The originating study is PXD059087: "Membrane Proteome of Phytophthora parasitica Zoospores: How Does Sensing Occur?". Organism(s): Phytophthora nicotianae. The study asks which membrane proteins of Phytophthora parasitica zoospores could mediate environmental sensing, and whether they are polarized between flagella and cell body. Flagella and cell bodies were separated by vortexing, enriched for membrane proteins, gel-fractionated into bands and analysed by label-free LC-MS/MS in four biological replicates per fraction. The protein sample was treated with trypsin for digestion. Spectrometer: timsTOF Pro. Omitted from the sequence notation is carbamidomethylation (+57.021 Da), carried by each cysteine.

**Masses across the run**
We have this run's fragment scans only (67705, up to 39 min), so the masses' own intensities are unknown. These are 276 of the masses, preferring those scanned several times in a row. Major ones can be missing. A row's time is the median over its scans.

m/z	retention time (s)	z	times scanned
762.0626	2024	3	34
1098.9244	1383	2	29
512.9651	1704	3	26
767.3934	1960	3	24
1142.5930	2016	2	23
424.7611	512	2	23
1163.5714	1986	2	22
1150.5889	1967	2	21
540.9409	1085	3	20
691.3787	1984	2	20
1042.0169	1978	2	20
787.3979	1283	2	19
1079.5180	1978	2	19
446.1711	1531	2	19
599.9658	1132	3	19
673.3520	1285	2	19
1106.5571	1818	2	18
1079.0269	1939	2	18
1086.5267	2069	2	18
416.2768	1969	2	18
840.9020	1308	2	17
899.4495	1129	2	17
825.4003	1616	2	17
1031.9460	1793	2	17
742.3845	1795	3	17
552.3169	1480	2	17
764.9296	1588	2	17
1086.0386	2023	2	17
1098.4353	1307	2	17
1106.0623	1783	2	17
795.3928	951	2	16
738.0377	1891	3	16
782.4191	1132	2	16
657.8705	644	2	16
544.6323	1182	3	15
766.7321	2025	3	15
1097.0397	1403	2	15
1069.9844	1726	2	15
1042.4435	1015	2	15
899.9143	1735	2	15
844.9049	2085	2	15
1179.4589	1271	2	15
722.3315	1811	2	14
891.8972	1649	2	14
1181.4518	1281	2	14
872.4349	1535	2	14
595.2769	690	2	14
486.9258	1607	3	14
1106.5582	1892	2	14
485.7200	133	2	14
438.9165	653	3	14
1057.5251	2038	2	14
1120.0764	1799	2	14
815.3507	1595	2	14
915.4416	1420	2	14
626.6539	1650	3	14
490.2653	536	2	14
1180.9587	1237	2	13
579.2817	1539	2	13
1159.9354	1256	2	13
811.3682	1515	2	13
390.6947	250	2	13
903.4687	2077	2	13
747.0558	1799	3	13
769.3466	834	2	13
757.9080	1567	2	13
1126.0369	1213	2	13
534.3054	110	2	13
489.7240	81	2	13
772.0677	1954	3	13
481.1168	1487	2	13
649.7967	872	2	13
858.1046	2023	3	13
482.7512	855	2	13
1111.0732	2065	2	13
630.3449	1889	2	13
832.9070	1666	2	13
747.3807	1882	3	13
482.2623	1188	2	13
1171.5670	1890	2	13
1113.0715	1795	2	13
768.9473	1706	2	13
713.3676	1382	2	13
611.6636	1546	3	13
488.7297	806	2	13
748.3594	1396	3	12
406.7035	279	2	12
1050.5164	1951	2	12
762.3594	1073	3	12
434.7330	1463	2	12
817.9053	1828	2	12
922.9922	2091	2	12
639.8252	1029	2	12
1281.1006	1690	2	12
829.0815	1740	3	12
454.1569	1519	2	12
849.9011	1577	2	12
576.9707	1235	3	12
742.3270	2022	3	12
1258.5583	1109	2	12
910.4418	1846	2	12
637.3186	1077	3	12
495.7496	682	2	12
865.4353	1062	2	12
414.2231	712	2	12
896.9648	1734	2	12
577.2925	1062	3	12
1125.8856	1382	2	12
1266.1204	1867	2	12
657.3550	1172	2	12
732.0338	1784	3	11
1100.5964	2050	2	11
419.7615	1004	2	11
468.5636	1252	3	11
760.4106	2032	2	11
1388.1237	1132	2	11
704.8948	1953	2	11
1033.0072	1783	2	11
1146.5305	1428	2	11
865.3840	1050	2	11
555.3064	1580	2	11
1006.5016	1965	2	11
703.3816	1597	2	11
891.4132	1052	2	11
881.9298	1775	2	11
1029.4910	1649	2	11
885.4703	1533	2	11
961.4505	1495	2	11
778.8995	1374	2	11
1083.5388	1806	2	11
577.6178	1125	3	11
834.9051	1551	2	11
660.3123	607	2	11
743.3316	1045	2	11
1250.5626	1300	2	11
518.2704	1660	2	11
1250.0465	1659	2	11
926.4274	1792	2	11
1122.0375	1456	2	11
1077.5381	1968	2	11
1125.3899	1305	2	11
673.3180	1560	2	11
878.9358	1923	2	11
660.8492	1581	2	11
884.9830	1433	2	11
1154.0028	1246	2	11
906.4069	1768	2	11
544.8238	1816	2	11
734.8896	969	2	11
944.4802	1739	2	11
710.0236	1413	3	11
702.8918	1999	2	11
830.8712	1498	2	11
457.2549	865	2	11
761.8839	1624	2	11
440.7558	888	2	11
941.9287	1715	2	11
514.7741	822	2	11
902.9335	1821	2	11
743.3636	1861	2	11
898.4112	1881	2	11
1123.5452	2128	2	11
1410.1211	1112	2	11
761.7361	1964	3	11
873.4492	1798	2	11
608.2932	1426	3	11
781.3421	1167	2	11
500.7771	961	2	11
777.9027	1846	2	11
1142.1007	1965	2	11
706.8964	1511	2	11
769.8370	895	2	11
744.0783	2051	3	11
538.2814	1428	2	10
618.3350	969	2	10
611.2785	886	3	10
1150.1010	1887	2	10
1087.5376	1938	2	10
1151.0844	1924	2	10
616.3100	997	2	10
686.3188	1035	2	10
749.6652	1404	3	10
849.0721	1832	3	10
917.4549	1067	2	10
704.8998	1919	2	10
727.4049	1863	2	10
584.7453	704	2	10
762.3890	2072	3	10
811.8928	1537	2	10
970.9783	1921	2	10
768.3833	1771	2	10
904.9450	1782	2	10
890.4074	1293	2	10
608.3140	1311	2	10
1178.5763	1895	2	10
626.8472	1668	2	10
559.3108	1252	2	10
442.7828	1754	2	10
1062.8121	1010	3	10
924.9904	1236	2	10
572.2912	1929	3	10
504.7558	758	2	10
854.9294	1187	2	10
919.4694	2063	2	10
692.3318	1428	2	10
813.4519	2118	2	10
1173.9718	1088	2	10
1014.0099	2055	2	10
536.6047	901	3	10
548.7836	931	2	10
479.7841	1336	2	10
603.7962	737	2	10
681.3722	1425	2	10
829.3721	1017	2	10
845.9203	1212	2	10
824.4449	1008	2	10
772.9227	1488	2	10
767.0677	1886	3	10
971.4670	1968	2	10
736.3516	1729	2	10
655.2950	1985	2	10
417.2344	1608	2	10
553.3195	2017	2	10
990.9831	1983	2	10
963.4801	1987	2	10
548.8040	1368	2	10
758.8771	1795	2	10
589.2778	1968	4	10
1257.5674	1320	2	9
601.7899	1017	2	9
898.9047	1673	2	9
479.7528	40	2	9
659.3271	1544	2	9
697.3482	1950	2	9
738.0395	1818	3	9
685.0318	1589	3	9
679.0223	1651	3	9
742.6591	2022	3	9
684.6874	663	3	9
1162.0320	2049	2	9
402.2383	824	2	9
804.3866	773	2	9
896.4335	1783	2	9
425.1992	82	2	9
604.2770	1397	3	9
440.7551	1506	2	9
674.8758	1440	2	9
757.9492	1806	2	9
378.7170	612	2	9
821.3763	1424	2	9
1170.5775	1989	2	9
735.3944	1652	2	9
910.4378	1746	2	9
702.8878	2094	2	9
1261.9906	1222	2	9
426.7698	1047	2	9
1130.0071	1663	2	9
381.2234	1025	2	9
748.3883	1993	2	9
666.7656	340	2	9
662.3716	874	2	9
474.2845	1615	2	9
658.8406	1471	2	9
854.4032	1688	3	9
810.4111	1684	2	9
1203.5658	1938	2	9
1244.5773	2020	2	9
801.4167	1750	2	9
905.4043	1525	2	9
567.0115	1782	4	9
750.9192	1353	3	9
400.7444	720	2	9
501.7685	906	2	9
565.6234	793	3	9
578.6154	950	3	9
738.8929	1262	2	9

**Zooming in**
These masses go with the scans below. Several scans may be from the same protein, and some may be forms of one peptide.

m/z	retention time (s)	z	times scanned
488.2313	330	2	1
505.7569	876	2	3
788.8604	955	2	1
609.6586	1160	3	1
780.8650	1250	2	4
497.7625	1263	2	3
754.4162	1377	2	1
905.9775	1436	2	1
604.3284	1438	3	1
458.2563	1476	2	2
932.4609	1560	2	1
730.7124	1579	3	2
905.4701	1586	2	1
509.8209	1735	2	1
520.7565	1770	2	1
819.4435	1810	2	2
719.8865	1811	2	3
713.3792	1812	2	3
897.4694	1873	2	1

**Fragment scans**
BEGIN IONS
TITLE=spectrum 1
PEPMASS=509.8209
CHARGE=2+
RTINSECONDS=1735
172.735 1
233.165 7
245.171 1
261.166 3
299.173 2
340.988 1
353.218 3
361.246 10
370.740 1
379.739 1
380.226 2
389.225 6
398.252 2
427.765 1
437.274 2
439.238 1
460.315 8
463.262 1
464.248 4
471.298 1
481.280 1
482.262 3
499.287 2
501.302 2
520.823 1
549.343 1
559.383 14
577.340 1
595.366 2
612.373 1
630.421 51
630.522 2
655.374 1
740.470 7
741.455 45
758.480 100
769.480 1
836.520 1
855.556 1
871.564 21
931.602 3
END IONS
Plausible peptides:
#1 FLQAVVTLK, secure
From: Fibronectin type III-like domain-containing protein (L914_13681, W2MXG3)
Peak annotations:
* 758.480 = y7
* 630.421 = y6
* 741.455 = y7-NH3
* 871.564 = y8
* 559.383 = y5
* 361.246 = y3
* 460.315 = y4
* 233.165 = a2
* 740.470 = y7-H2O
* 299.173 = int(QAV)
* 501.302 = parent-NH3^2
* 370.740 = y7-H2O^2

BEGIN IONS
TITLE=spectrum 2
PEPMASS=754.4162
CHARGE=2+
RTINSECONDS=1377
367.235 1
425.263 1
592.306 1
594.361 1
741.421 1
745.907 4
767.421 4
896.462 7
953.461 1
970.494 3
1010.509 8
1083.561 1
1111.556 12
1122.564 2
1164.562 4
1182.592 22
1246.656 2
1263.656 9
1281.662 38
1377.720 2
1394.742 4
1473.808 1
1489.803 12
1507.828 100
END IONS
Plausible peptides:
#1 LIVATNENDILHR, secure
From: Necrosis inducing protein NPP1 type (AM587_10006064, W2HPT2)
Peak annotations:
* 1507.828 = parent
* 1281.662 = y11
* 1182.592 = y10
* 1111.556 = y9
* 1263.656 = y11-H2O
* 1010.509 = y8
* 896.462 = y7
* 767.421 = y6
* 745.907 = parent-NH3^2
* 1394.742 = y12
* 970.494 = b9
* 1377.720 = y12-NH3
* 741.421 = b7
* 425.263 = y3
* 594.361 = b6-H2O
* 1083.561 = b10
* 953.461 = b9-NH3

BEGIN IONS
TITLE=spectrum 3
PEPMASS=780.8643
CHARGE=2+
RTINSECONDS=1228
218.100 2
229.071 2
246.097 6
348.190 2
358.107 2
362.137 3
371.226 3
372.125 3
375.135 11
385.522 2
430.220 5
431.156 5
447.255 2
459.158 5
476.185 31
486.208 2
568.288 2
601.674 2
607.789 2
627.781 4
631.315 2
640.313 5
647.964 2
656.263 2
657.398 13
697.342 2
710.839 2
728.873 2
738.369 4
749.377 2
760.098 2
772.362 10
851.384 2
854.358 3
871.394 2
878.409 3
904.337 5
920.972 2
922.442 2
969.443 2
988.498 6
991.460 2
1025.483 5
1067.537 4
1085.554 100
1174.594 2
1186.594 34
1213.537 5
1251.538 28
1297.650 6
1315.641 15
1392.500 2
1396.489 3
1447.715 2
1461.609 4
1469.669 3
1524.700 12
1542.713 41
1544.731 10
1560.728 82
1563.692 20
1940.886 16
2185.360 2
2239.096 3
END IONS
Plausible peptides:
#1 NMETPSEDPLVNSK, secure
From: Fibronectin type III-like domain-containing protein (L914_13681, W2MXG3)
Peak annotations:
* 1085.554 = y10
* 1560.728 = parent
* 1186.594 = y11
* 476.185 = b4
* 1315.641 = y12
* 657.398 = y6
* 375.135 = b3
* 772.362 = parent-NH3^2
* 988.498 = y9
* 1297.650 = y12-H2O
* 459.158 = b4-NH3
* 904.337 = b8
* 1213.537 = b11
* 1067.537 = y10-H2O
* 362.137 = int(MET)
* 358.107 = b3-NH3
* 218.100 = a2
* 447.255 = y4
* 348.190 = y3

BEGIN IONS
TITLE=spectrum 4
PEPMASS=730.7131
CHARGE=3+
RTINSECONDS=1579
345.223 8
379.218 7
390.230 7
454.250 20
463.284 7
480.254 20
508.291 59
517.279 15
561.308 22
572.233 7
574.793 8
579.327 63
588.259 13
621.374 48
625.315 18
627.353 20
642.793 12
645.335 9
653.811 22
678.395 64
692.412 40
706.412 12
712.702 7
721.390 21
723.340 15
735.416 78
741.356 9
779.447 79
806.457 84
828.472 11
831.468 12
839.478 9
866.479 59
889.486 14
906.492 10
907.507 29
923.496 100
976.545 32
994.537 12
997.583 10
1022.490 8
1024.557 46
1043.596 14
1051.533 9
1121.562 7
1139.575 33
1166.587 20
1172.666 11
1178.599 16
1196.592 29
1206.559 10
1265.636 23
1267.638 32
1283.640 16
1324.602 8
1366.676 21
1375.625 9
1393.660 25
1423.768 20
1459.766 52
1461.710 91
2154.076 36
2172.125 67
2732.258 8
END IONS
Plausible peptides:
#1 HQITVVGATSGDTGSSAIYGLR, secure
From: Necrosis inducing protein NPP1 type (AM587_10006064, W2HPT2)
Peak annotations:
* 923.496 = y9
* 806.457 = b8
* 779.447 = y7
* 735.416 = b7
* 678.395 = b6
* 579.327 = b5
* 866.479 = y8
* 508.291 = y4
* 621.374 = y5
* 1024.557 = y10
* 692.412 = y6
* 1139.575 = y11
* 1267.638 = b13
* 907.507 = b9
* 1196.592 = y12
* 1393.660 = b15-H2O
* 1265.636 = y13-H2O
* 561.308 = b5-H2O
* 1366.676 = y14-H2O
* 454.250 = b9^2
* 1166.587 = b12
* 480.254 = b4
* 625.315 = b13-H2O^2
* 1178.599 = y12-H2O
* 1283.640 = y13
* 517.279 = b11-H2O^2
* 889.486 = b9-H2O
* 994.537 = b10
* 741.356 = b16-NH3^2
* 574.793 = b12-H2O^2
* 345.223 = y3
* 379.218 = b3
* 1121.562 = y11-H2O
* 390.230 = y7^2

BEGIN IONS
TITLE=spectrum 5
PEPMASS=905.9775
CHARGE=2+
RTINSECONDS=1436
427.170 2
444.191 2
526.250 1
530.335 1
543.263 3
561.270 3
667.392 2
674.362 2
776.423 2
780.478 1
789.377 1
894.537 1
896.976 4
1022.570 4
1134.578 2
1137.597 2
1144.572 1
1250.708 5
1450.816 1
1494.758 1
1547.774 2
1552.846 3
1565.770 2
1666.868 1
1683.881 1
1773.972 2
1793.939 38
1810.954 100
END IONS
Plausible peptides:
#1 QMTTVLDQNIHNVAVK, secure
From: Necrosis inducing protein NPP1 type (AM587_10006064, W2HPT2)
Peak annotations:
* 1810.954 = parent
* 1250.708 = y11
* 896.976 = parent-H2O^2
* 1022.570 = y9
* 543.263 = b5-H2O
* 561.270 = b5
* 1565.770 = b14
* 776.423 = y14^2
* 1137.597 = y10
* 667.392 = y6
* 1547.774 = b14-H2O
* 674.362 = b6
* 444.191 = b4-H2O
* 1450.816 = y13
* 789.377 = b7
* 1494.758 = b13
* 780.478 = y7
* 530.335 = y5
* 1144.572 = b10

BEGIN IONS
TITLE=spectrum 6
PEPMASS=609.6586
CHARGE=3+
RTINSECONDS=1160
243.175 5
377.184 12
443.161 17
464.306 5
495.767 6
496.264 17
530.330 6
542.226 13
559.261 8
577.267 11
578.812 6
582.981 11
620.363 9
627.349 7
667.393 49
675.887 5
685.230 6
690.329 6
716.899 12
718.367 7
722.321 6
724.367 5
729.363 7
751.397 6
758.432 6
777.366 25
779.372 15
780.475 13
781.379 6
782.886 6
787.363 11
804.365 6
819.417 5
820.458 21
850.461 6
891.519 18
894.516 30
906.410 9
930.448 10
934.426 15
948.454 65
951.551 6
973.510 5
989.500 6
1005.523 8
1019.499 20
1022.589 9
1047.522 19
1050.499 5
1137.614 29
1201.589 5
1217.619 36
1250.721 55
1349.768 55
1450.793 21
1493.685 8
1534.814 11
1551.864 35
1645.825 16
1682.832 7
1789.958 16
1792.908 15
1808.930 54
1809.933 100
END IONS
Compared with scan 5, this peptide measures about 16.01 Da heavier. The peaks in common include scan 5's y5, y6, y7, y9, y10 and y13.
Plausible peptides:
#1 QM(ox)TTVLDQNIHNVAVK, secure
From: Necrosis inducing protein NPP1 type (AM587_10006064, W2HPT2)
Peak annotations:
* 1349.768 = y12
* 667.393 = y6
* 1551.864 = y14
* 894.516 = y8
* 1137.614 = y10
* 1450.793 = y13
* 780.475 = y7
* 716.899 = y13-H2O^2
* 577.267 = b5
* 1534.814 = y14-NH3
* 787.363 = b7-H2O
* 1022.589 = y9
* 1493.685 = b13-NH3
* 559.261 = b5-H2O
* 782.886 = b14-NH3^2
* 530.330 = y5

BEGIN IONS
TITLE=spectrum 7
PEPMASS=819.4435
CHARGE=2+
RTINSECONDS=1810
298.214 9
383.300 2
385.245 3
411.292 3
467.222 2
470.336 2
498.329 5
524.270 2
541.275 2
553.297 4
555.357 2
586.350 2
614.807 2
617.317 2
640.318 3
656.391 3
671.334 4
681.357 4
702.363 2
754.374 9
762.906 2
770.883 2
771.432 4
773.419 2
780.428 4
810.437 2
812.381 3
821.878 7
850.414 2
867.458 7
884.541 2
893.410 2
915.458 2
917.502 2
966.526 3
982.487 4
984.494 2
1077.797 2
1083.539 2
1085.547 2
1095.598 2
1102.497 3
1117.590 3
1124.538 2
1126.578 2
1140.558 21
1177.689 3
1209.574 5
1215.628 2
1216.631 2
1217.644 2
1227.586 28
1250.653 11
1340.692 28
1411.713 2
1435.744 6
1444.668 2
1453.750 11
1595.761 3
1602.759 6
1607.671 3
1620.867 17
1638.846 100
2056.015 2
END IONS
Plausible peptides:
#1 LAILSGTDINSGSVYK, secure
From: Fibronectin type III-like domain-containing protein (L914_13681, W2MXG3)
Peak annotations:
* 1227.586 = y12
* 1340.692 = y13
* 1140.558 = y11
* 1453.750 = y14
* 754.374 = y7
* 298.214 = b3
* 867.458 = y8
* 1435.744 = y14-H2O
* 498.329 = b5
* 1209.574 = y12-H2O
* 982.487 = y9
* 771.432 = b8
* 553.297 = y5
* 385.245 = int(AILS)
* 656.391 = b7
* 411.292 = b4
* 640.318 = y6
* 762.906 = y15^2
* 1083.539 = y10
* 850.414 = y8-NH3
* 383.300 = a4
* 810.437 = parent-H2O^2
* 470.336 = a5
* 555.357 = b6

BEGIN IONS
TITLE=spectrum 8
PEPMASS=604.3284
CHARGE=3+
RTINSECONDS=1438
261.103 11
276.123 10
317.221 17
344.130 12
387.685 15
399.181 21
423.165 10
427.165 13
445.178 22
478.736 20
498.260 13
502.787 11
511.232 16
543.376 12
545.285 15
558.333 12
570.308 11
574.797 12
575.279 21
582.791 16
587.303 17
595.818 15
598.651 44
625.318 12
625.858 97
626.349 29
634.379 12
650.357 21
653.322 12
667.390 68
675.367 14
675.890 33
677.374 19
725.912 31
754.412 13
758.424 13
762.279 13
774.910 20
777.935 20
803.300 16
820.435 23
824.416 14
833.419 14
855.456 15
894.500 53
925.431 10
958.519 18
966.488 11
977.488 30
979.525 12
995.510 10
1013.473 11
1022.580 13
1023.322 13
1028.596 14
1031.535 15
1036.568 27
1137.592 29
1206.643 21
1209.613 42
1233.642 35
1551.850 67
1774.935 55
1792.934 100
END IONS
The same neutral mass as scan 5, at another charge and at about the same time. Recurring here: scan 5's y6, y9 and y10.
Plausible peptides:
#1 QMTTVLDQNIHNVAVK, secure
From: Necrosis inducing protein NPP1 type (AM587_10006064, W2HPT2)
Peak annotations:
* 625.858 = y11^2
* 667.390 = y6
* 1551.850 = y14
* 894.500 = y8
* 598.651 = parent-NH3^3
* 1233.642 = y11-NH3
* 725.912 = y13^2
* 1137.592 = y10
* 445.178 = b4-NH3
* 650.357 = y6-NH3
* 317.221 = y3
* 675.367 = y12^2
* 824.416 = b15-NH3^2
* 833.419 = y15-NH3^2
* 1022.580 = y9
* 344.130 = b3-NH3
* 1013.473 = b9-H2O

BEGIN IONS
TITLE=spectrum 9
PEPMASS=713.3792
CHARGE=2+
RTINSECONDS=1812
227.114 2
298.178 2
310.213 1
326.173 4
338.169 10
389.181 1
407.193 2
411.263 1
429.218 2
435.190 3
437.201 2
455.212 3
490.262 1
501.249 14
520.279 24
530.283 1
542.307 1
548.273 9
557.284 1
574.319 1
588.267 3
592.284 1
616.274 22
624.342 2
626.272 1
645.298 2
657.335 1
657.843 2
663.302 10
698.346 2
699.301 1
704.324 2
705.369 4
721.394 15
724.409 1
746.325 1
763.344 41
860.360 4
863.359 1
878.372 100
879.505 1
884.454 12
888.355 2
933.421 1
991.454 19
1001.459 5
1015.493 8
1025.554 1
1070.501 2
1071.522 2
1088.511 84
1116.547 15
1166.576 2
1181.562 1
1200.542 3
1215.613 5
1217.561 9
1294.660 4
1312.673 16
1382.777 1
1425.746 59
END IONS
Plausible peptides:
#1 LPVTMYPSNYIK, secure
From: Fibronectin type III-like domain-containing protein (L914_13681, W2MXG3)
Peak annotations:
* 1425.746 = parent
* 520.279 = y4-NH3
* 1312.673 = y11
* 721.394 = y6
* 1116.547 = y9
* 884.454 = y7
* 1015.493 = y8
* 1215.613 = y10
* 705.369 = b6
* 1294.660 = y11-H2O
* 624.342 = y5
* 1166.576 = b10
* 542.307 = b5
* 411.263 = b4
* 310.213 = b3

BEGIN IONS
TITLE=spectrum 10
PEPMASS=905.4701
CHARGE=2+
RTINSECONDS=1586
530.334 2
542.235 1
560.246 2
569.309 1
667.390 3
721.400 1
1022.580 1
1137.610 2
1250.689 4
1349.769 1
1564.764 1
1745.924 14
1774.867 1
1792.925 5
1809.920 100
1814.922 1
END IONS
Relative to scan 6, the neutral mass is about 17.03 Da lighter. Shared peaks include that scan's y5, y6, y9, y10 and y12. Moved by the same mass: that scan's b5 to 560.246.
Plausible peptides:
#1 (pyro)-QM(ox)TTVLDQNIHNVAVK, probable
From: Necrosis inducing protein NPP1 type (AM587_10006064, W2HPT2)
Peak annotations:
* 1809.920 = parent
* 1250.689 = y11
* 667.390 = y6
* 1137.610 = y10
* 530.334 = y5
* 560.246 = b5
* 542.235 = b5-H2O
* 1349.769 = y12
* 1564.764 = b14
* 1022.580 = y9
* 569.309 = y10^2

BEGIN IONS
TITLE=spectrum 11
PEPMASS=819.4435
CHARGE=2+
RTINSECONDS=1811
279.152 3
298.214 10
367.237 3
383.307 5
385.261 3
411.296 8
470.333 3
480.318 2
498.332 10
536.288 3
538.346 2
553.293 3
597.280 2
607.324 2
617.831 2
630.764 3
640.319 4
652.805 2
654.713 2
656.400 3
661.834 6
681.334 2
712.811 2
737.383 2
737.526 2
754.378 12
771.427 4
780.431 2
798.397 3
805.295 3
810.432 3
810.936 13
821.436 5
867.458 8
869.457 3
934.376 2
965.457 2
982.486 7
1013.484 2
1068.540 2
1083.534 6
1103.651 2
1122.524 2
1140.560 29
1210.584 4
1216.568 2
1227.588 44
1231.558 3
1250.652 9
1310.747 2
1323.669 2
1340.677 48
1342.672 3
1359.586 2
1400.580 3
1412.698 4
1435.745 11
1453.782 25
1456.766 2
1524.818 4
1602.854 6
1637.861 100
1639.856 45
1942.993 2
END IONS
Same precursor as scan 7 and at about the same time. The peaks in common include that scan's y7, y8, y9, y10, y11, y12, y13 and y14.
Plausible peptides:
#1 LAILSGTDINSGSVYK, secure
From: Fibronectin type III-like domain-containing protein (L914_13681, W2MXG3)
Peak annotations:
* 1340.677 = y13
* 1227.588 = y12
* 1140.560 = y11
* 1453.782 = y14
* 810.936 = parent-NH3^2
* 754.378 = y7
* 1435.745 = y14-H2O
* 298.214 = b3
* 498.332 = b5
* 411.296 = b4
* 867.458 = y8
* 982.486 = y9
* 1083.534 = y10
* 661.834 = y13-H2O^2
* 771.427 = b8
* 1524.818 = y15
* 470.333 = a5
* 810.432 = parent-H2O^2
* 656.400 = b7
* 553.293 = y5
* 480.318 = b5-H2O
* 965.457 = y9-NH3
* 1323.669 = y13-NH3

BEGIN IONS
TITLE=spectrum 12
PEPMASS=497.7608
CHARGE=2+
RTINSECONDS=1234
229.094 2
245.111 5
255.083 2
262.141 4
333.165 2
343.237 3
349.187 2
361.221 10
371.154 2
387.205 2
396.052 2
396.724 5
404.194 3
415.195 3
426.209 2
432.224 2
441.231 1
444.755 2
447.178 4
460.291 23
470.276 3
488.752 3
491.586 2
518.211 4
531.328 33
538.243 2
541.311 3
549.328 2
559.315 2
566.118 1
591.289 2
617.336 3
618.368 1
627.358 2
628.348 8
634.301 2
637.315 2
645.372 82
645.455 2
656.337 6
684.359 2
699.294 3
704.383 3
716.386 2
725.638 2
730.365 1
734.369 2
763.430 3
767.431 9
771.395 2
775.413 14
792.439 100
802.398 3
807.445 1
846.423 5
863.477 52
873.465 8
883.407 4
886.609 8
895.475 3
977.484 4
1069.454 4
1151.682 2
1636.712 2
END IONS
Plausible peptides:
#1 MAFNAVVSR, secure
From: Fibronectin type III-like domain-containing protein (L914_13681, W2MXG3)
Peak annotations:
* 792.439 = y7
* 645.372 = y6
* 863.477 = y8
* 531.328 = y5
* 460.291 = y4
* 775.413 = y7-NH3
* 361.221 = y3
* 628.348 = y6-NH3
* 396.724 = y7^2
* 518.211 = b5-NH3
* 404.194 = int(AFNA)
* 802.398 = b8-H2O
* 634.301 = b6
* 432.224 = int(FNAV)
* 627.358 = y6-H2O

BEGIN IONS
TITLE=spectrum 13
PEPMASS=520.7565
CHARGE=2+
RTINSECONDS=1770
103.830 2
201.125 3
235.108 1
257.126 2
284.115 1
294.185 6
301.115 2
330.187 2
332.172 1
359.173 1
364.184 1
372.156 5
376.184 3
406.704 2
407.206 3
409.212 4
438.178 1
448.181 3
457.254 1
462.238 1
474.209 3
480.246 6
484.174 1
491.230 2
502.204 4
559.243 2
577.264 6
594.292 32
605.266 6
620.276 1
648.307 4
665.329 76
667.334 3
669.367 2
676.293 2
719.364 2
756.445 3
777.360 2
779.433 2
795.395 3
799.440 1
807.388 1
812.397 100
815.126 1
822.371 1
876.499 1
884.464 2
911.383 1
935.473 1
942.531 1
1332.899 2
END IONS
Plausible peptides:
#1 DLFANADFK, secure
From: Necrosis inducing protein NPP1 type (AM587_10006064, W2HPT2)
Peak annotations:
* 812.397 = y7
* 665.329 = y6
* 594.292 = y5
* 480.246 = y4
* 577.264 = y5-NH3
* 294.185 = y2
* 372.156 = int(ANAD)
* 409.212 = y3
* 648.307 = y6-NH3
* 201.125 = a2
* 376.184 = b3
* 406.704 = y7^2
* 301.115 = int(NAD)
* 257.126 = int(ANA)
* 462.238 = y4-H2O

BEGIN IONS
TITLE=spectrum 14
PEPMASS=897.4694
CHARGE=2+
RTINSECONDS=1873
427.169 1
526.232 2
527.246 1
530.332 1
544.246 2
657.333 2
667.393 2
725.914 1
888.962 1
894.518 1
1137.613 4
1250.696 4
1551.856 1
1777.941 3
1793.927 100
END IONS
Compared with scan 10, the neutral mass is about 16.00 Da lighter. Shared peaks include scan 10's y5, y6, y10 and y11. Moved by the same mass: scan 10's b5 to 544.246.
Plausible peptides:
#1 (pyro)-QMTTVLDQNIHNVAVK, probable
From: Necrosis inducing protein NPP1 type (AM587_10006064, W2HPT2)
Peak annotations:
* 1793.927 = parent
* 1250.696 = y11
* 1137.613 = y10
* 544.246 = b5
* 526.232 = b5-H2O
* 667.393 = y6
* 657.333 = b6
* 530.332 = y5
* 427.169 = b4-H2O
* 888.962 = parent-NH3^2
* 1551.856 = y14
* 725.914 = y13^2
* 894.518 = y8

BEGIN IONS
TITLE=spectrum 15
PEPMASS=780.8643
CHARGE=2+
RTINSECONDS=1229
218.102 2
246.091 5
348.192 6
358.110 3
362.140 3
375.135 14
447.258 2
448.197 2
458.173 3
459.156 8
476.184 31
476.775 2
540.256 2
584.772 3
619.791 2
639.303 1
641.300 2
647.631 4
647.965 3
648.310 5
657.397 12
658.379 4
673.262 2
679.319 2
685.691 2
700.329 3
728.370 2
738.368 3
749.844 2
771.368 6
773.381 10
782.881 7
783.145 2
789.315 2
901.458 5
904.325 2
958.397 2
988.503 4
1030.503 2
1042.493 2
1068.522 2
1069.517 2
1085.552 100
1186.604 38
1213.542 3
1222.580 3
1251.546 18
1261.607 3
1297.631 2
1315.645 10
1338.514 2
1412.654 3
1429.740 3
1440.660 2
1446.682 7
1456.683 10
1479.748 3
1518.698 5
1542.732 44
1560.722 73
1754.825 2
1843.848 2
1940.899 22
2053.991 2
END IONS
The same precursor as scan 3 and at about the same time. Recurring here: that scan's b11, y3, y4, y6, y9, y10, y11 and y12.
Plausible peptides:
#1 NMETPSEDPLVNSK, secure
From: Fibronectin type III-like domain-containing protein (L914_13681, W2MXG3)
Peak annotations:
* 1085.552 = y10
* 1560.722 = parent
* 1186.604 = y11
* 476.184 = b4
* 375.135 = b3
* 657.397 = y6
* 1315.645 = y12
* 459.156 = b4-NH3
* 1446.682 = y13
* 348.192 = y3
* 901.458 = y8
* 246.091 = b2
* 988.503 = y9
* 362.140 = int(MET)
* 458.173 = b4-H2O
* 358.110 = b3-NH3
* 1213.542 = b11
* 904.325 = b8
* 447.258 = y4
* 1069.517 = y10-NH3 13C
* 789.315 = b7
* 1297.631 = y12-H2O
* 1068.522 = y10-NH3
* 639.303 = int(PSEDPL)

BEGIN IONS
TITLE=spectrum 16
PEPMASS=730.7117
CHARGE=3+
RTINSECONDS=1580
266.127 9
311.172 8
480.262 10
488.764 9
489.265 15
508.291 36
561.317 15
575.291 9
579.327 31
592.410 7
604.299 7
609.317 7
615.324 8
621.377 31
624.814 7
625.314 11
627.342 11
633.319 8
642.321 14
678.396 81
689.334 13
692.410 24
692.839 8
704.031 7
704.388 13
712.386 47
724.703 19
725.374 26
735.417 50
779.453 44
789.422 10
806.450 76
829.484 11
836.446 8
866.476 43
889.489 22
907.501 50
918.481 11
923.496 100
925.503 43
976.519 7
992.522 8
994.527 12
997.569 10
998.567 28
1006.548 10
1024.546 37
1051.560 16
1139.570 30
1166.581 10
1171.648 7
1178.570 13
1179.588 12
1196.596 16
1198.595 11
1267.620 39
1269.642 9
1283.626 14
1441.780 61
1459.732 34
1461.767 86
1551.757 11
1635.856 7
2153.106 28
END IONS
Same precursor as scan 4 and at about the same time. The peaks in common include that scan's y6, y7, y8, y9, y10, y11, y12 and y13.
Plausible peptides:
#1 HQITVVGATSGDTGSSAIYGLR, secure
From: Necrosis inducing protein NPP1 type (AM587_10006064, W2HPT2)
Peak annotations:
* 923.496 = y9
* 678.396 = b6
* 806.450 = b8
* 907.501 = b9
* 735.417 = b7
* 779.453 = y7
* 866.476 = y8
* 1267.620 = b13
* 1024.546 = y10
* 508.291 = y4
* 621.377 = y5
* 579.327 = b5
* 1139.570 = y11
* 692.410 = y6
* 889.489 = b9-H2O
* 724.703 = parent-H2O^3
* 1196.596 = y12
* 1051.560 = b11
* 561.317 = b5-H2O
* 489.265 = b10-NH3^2
* 642.321 = y13^2
* 1283.626 = y13
* 1178.570 = y12-H2O
* 994.527 = b10
* 625.314 = b13-H2O^2
* 1551.757 = b17-H2O
* 789.422 = b8-NH3
* 480.262 = b4
* 1166.581 = b12
* 1006.548 = y10-H2O
* 266.127 = b2
* 488.764 = b10-H2O^2
* 575.291 = b12-NH3^2
* 633.319 = y13-H2O^2
* 692.839 = y14^2
* 976.519 = b10-H2O

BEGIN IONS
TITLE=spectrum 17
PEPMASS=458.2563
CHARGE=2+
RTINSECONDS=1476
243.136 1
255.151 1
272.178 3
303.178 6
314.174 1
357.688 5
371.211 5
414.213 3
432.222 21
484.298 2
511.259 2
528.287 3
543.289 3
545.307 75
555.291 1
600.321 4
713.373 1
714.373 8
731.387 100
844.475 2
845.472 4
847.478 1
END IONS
Plausible peptides:
#1 ALWLEGAR, secure
From: Fibronectin type III-like domain-containing protein (L914_13681, W2MXG3)
Peak annotations:
* 731.387 = y6
* 545.307 = y5
* 432.222 = y4
* 714.373 = y6-NH3
* 303.178 = y3
* 371.211 = b3
* 357.688 = y6-NH3^2
* 528.287 = y5-NH3
* 414.213 = y4-H2O
* 484.298 = b4
* 844.475 = y7
* 713.373 = y6-H2O
* 243.136 = int(LE)

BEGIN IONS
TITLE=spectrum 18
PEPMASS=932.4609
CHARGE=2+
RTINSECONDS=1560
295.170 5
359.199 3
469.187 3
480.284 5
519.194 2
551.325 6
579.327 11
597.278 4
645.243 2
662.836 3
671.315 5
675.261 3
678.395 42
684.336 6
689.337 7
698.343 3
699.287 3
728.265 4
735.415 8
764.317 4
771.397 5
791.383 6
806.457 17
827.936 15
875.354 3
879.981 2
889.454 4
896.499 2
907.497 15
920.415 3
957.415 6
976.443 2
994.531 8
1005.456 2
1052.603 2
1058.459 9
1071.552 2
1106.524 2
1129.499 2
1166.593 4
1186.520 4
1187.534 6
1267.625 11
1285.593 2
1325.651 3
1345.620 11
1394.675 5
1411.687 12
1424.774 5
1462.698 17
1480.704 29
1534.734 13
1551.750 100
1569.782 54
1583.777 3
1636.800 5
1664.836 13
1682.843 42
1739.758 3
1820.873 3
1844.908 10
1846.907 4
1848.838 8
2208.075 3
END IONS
Against scan 16, this peptide measures about 326.21 Da lighter. The peaks in common include scan 16's b5, b6, b7, b8, b9, b10, b12 and b13. Moved by the same mass: that scan's y5 to 295.170 (y2 here), y9 to 597.278 (y6 here), y10 to 698.343 (y7 here), y13 to 957.415 (y10 here).
Plausible peptides:
#1 HQITVVGATSGDTGSSAIY, secure
From: Necrosis inducing protein NPP1 type (AM587_10006064, W2HPT2)
Peak annotations:
* 1551.750 = b17-H2O
* 1682.843 = b18
* 678.395 = b6
* 1480.704 = b16-H2O
* 806.457 = b8
* 907.497 = b9
* 1664.836 = b18-H2O
* 1411.687 = b15
* 579.327 = b5
* 1267.625 = b13
* 1058.459 = y11
* 994.531 = b10
* 735.415 = b7
* 957.415 = y10
* 1394.675 = b15-NH3
* 295.170 = y2
* 597.278 = y6
* 1166.593 = b12
* 1186.520 = y13
* 698.343 = y7
* 662.836 = b14^2
* 1285.593 = y14
* 1129.499 = y12

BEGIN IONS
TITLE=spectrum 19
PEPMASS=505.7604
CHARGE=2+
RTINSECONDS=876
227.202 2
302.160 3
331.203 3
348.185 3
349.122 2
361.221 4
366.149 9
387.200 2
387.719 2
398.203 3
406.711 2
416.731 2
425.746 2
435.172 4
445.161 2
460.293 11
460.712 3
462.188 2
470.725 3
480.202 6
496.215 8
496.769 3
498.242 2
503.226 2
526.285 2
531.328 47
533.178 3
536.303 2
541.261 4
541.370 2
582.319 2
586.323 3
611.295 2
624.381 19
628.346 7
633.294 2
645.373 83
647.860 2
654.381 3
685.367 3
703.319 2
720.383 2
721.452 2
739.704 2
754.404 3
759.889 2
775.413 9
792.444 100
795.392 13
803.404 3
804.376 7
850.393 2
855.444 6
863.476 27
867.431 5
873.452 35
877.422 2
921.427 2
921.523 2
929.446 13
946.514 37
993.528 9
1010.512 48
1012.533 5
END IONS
Relative to scan 12, the neutral mass is about 16.00 Da heavier. Recurring here: that scan's y3, y4, y5, y6, y7 and y8.
Plausible peptides:
#1 M(ox)AFNAVVSR, secure
From: Fibronectin type III-like domain-containing protein (L914_13681, W2MXG3)
Peak annotations:
* 792.444 = y7
* 645.373 = y6
* 1010.512 = parent
* 531.328 = y5
* 863.476 = y8
* 460.293 = y4
* 775.413 = y7-NH3
* 366.149 = b3
* 628.346 = y6-NH3
* 480.202 = b4
* 361.221 = y3
* 685.367 = b7-CH4SO
* 462.188 = b4-H2O
* 387.719 = y7-H2O^2

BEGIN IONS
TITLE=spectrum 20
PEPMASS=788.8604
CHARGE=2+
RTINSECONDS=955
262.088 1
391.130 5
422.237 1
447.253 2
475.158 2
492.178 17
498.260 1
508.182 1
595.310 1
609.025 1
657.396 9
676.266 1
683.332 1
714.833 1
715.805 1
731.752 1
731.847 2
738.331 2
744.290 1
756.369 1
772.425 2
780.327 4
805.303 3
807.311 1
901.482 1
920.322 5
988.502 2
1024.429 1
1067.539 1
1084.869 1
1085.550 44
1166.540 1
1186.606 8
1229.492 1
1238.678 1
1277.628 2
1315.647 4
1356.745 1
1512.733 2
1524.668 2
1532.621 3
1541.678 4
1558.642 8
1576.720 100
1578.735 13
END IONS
Compared with scan 3, the neutral mass is about 15.99 Da heavier. Shared peaks include that scan's y4, y6, y9, y10, y11 and y12. Moved by the same mass: that scan's b3 to 391.130, b4 to 492.178, b8 to 920.322.
Plausible peptides:
#1 NM(ox)ETPSEDPLVNSK, secure
From: Fibronectin type III-like domain-containing protein (L914_13681, W2MXG3)
Peak annotations:
* 1576.720 = parent
* 1085.550 = y10
* 492.178 = b4
* 657.396 = y6
* 1186.606 = y11
* 391.130 = b3
* 920.322 = b8
* 1315.647 = y12
* 805.303 = b7
* 475.158 = b4-NH3
* 731.847 = y13^2
* 988.502 = y9
* 772.425 = y7
* 447.253 = y4
* 901.482 = y8
* 676.266 = b6
* 262.088 = b2
* 1067.539 = y10-H2O

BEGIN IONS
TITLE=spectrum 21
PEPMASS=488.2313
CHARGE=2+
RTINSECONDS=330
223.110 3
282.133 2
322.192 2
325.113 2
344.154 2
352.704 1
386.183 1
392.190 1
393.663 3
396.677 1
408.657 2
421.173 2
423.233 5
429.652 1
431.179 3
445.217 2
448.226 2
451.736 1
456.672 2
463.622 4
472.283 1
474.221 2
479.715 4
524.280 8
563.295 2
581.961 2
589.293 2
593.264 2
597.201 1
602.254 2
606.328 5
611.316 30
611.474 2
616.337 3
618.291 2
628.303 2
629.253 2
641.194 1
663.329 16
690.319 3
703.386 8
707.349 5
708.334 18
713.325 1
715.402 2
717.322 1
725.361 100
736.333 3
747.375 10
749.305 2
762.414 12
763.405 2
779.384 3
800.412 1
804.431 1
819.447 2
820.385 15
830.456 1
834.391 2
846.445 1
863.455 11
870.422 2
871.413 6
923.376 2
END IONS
Plausible peptides:
#1 SYNSTTFR, secure
From: Necrosis inducing protein NPP1 type (AM587_10006064, W2HPT2)
Peak annotations:
* 725.361 = y6
* 611.316 = y5
* 708.334 = y6-NH3
* 524.280 = y4
* 423.233 = y3
* 707.349 = y6-H2O
* 479.715 = parent-NH3^2
* 223.110 = a2
* 870.422 = y7-H2O
* 322.192 = y2

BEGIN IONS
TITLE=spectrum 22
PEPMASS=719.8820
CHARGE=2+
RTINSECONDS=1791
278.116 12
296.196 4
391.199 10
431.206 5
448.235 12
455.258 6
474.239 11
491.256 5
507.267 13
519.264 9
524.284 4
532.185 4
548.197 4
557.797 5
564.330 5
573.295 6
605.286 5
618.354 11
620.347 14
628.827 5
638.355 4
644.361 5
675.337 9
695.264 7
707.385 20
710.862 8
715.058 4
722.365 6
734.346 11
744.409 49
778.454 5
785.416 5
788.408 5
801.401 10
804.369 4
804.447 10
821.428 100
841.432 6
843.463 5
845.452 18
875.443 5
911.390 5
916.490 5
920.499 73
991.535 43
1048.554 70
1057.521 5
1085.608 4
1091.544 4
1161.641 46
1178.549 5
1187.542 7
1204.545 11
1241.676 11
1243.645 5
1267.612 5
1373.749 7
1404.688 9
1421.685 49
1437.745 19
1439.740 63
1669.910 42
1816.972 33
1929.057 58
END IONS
Plausible peptides:
#1 YNLGAVNSINFAR, secure
From: Necrosis inducing protein NPP1 type (AM587_10006064, W2HPT2)
Peak annotations:
* 821.428 = y7
* 920.499 = y8
* 1048.554 = y10
* 1161.641 = y11
* 991.535 = y9
* 707.385 = y6
* 620.347 = y5
* 507.267 = y4
* 278.116 = b2
* 391.199 = b3
* 801.401 = b8-H2O
* 519.264 = b5
* 638.355 = y12^2

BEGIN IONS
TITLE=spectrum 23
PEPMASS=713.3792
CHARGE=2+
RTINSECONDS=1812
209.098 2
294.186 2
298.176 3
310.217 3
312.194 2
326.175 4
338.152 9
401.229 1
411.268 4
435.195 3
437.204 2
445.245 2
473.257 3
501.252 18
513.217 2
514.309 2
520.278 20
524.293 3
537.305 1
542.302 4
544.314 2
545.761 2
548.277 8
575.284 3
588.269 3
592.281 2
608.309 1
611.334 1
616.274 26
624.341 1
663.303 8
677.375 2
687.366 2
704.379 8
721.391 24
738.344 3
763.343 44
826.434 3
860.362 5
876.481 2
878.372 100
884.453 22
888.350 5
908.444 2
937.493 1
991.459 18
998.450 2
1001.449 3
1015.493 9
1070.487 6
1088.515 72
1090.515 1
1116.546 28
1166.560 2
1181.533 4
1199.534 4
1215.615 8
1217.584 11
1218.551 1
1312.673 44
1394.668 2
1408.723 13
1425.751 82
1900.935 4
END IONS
Same precursor as scan 9 and at about the same time. Recurring here: scan 9's b10, y5, y6, y7, y8, y9, y10 and y11.
Plausible peptides:
#1 LPVTMYPSNYIK, secure
From: Fibronectin type III-like domain-containing protein (L914_13681, W2MXG3)
Peak annotations:
* 1425.751 = parent
* 1312.673 = y11
* 1116.546 = y9
* 721.391 = y6
* 884.453 = y7
* 520.278 = y4-NH3
* 1015.493 = y8
* 1215.615 = y10
* 704.379 = parent-H2O^2
* 542.302 = b5
* 411.268 = b4
* 298.176 = int(PVT)
* 524.293 = b5-H2O
* 575.284 = int(PSNYI)
* 310.217 = b3
* 592.281 = int(PVTMY)
* 1166.560 = b10
* 514.309 = a5
* 608.309 = y10^2
* 624.341 = y5
* 537.305 = y4

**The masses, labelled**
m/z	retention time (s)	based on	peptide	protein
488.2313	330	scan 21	SYNSTTFR	Necrosis inducing protein NPP1 type (W2HPT2)
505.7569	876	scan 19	M(ox)AFNAVVSR	Fibronectin type III-like domain-containing protein (W2MXG3)
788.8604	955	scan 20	NM(ox)ETPSEDPLVNSK	Fibronectin type III-like domain-containing protein (W2MXG3)
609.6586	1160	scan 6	QM(ox)TTVLDQNIHNVAVK	Necrosis inducing protein NPP1 type (W2HPT2)
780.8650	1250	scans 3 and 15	NMETPSEDPLVNSK	Fibronectin type III-like domain-containing protein (W2MXG3)
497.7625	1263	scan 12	MAFNAVVSR	Fibronectin type III-like domain-containing protein (W2MXG3)
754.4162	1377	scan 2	LIVATNENDILHR	Necrosis inducing protein NPP1 type (W2HPT2)
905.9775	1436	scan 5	QMTTVLDQNIHNVAVK	Necrosis inducing protein NPP1 type (W2HPT2)
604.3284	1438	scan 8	QMTTVLDQNIHNVAVK	Necrosis inducing protein NPP1 type (W2HPT2)
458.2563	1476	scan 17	ALWLEGAR	Fibronectin type III-like domain-containing protein (W2MXG3)
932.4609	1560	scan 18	HQITVVGATSGDTGSSAIY	Necrosis inducing protein NPP1 type (W2HPT2)
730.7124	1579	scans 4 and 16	HQITVVGATSGDTGSSAIYGLR	Necrosis inducing protein NPP1 type (W2HPT2)
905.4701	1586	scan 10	(pyro)-QM(ox)TTVLDQNIHNVAVK	Necrosis inducing protein NPP1 type (W2HPT2)
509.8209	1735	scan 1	FLQAVVTLK	Fibronectin type III-like domain-containing protein (W2MXG3)
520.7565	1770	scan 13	DLFANADFK	Necrosis inducing protein NPP1 type (W2HPT2)
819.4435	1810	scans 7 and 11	LAILSGTDINSGSVYK	Fibronectin type III-like domain-containing protein (W2MXG3)
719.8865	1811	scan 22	YNLGAVNSINFAR	Necrosis inducing protein NPP1 type (W2HPT2)
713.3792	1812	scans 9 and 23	LPVTMYPSNYIK	Fibronectin type III-like domain-containing protein (W2MXG3)
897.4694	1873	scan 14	(pyro)-QMTTVLDQNIHNVAVK	Necrosis inducing protein NPP1 type (W2HPT2)

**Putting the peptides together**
- Scans 1, 3, 7, 9, 11, 12, 15, 17, 19, 20 and 23: 6 peptides of Fibronectin type III-like domain-containing protein (L914_13681, W2MXG3). These scans cover residues 147-154, 183-196, 213-221, 237-245, 327-342 and 594-605 of its 828 residues.
- Scans 2, 4, 5, 6, 8, 10, 13, 14, 16, 18, 21 and 22: 7 peptides of Necrosis inducing protein NPP1 type (AM587_10006064, W2HPT2). These scans cover residues 83-90, 147-168, 191-206, 218-226, 229-241 and 293-305 of its 532 residues.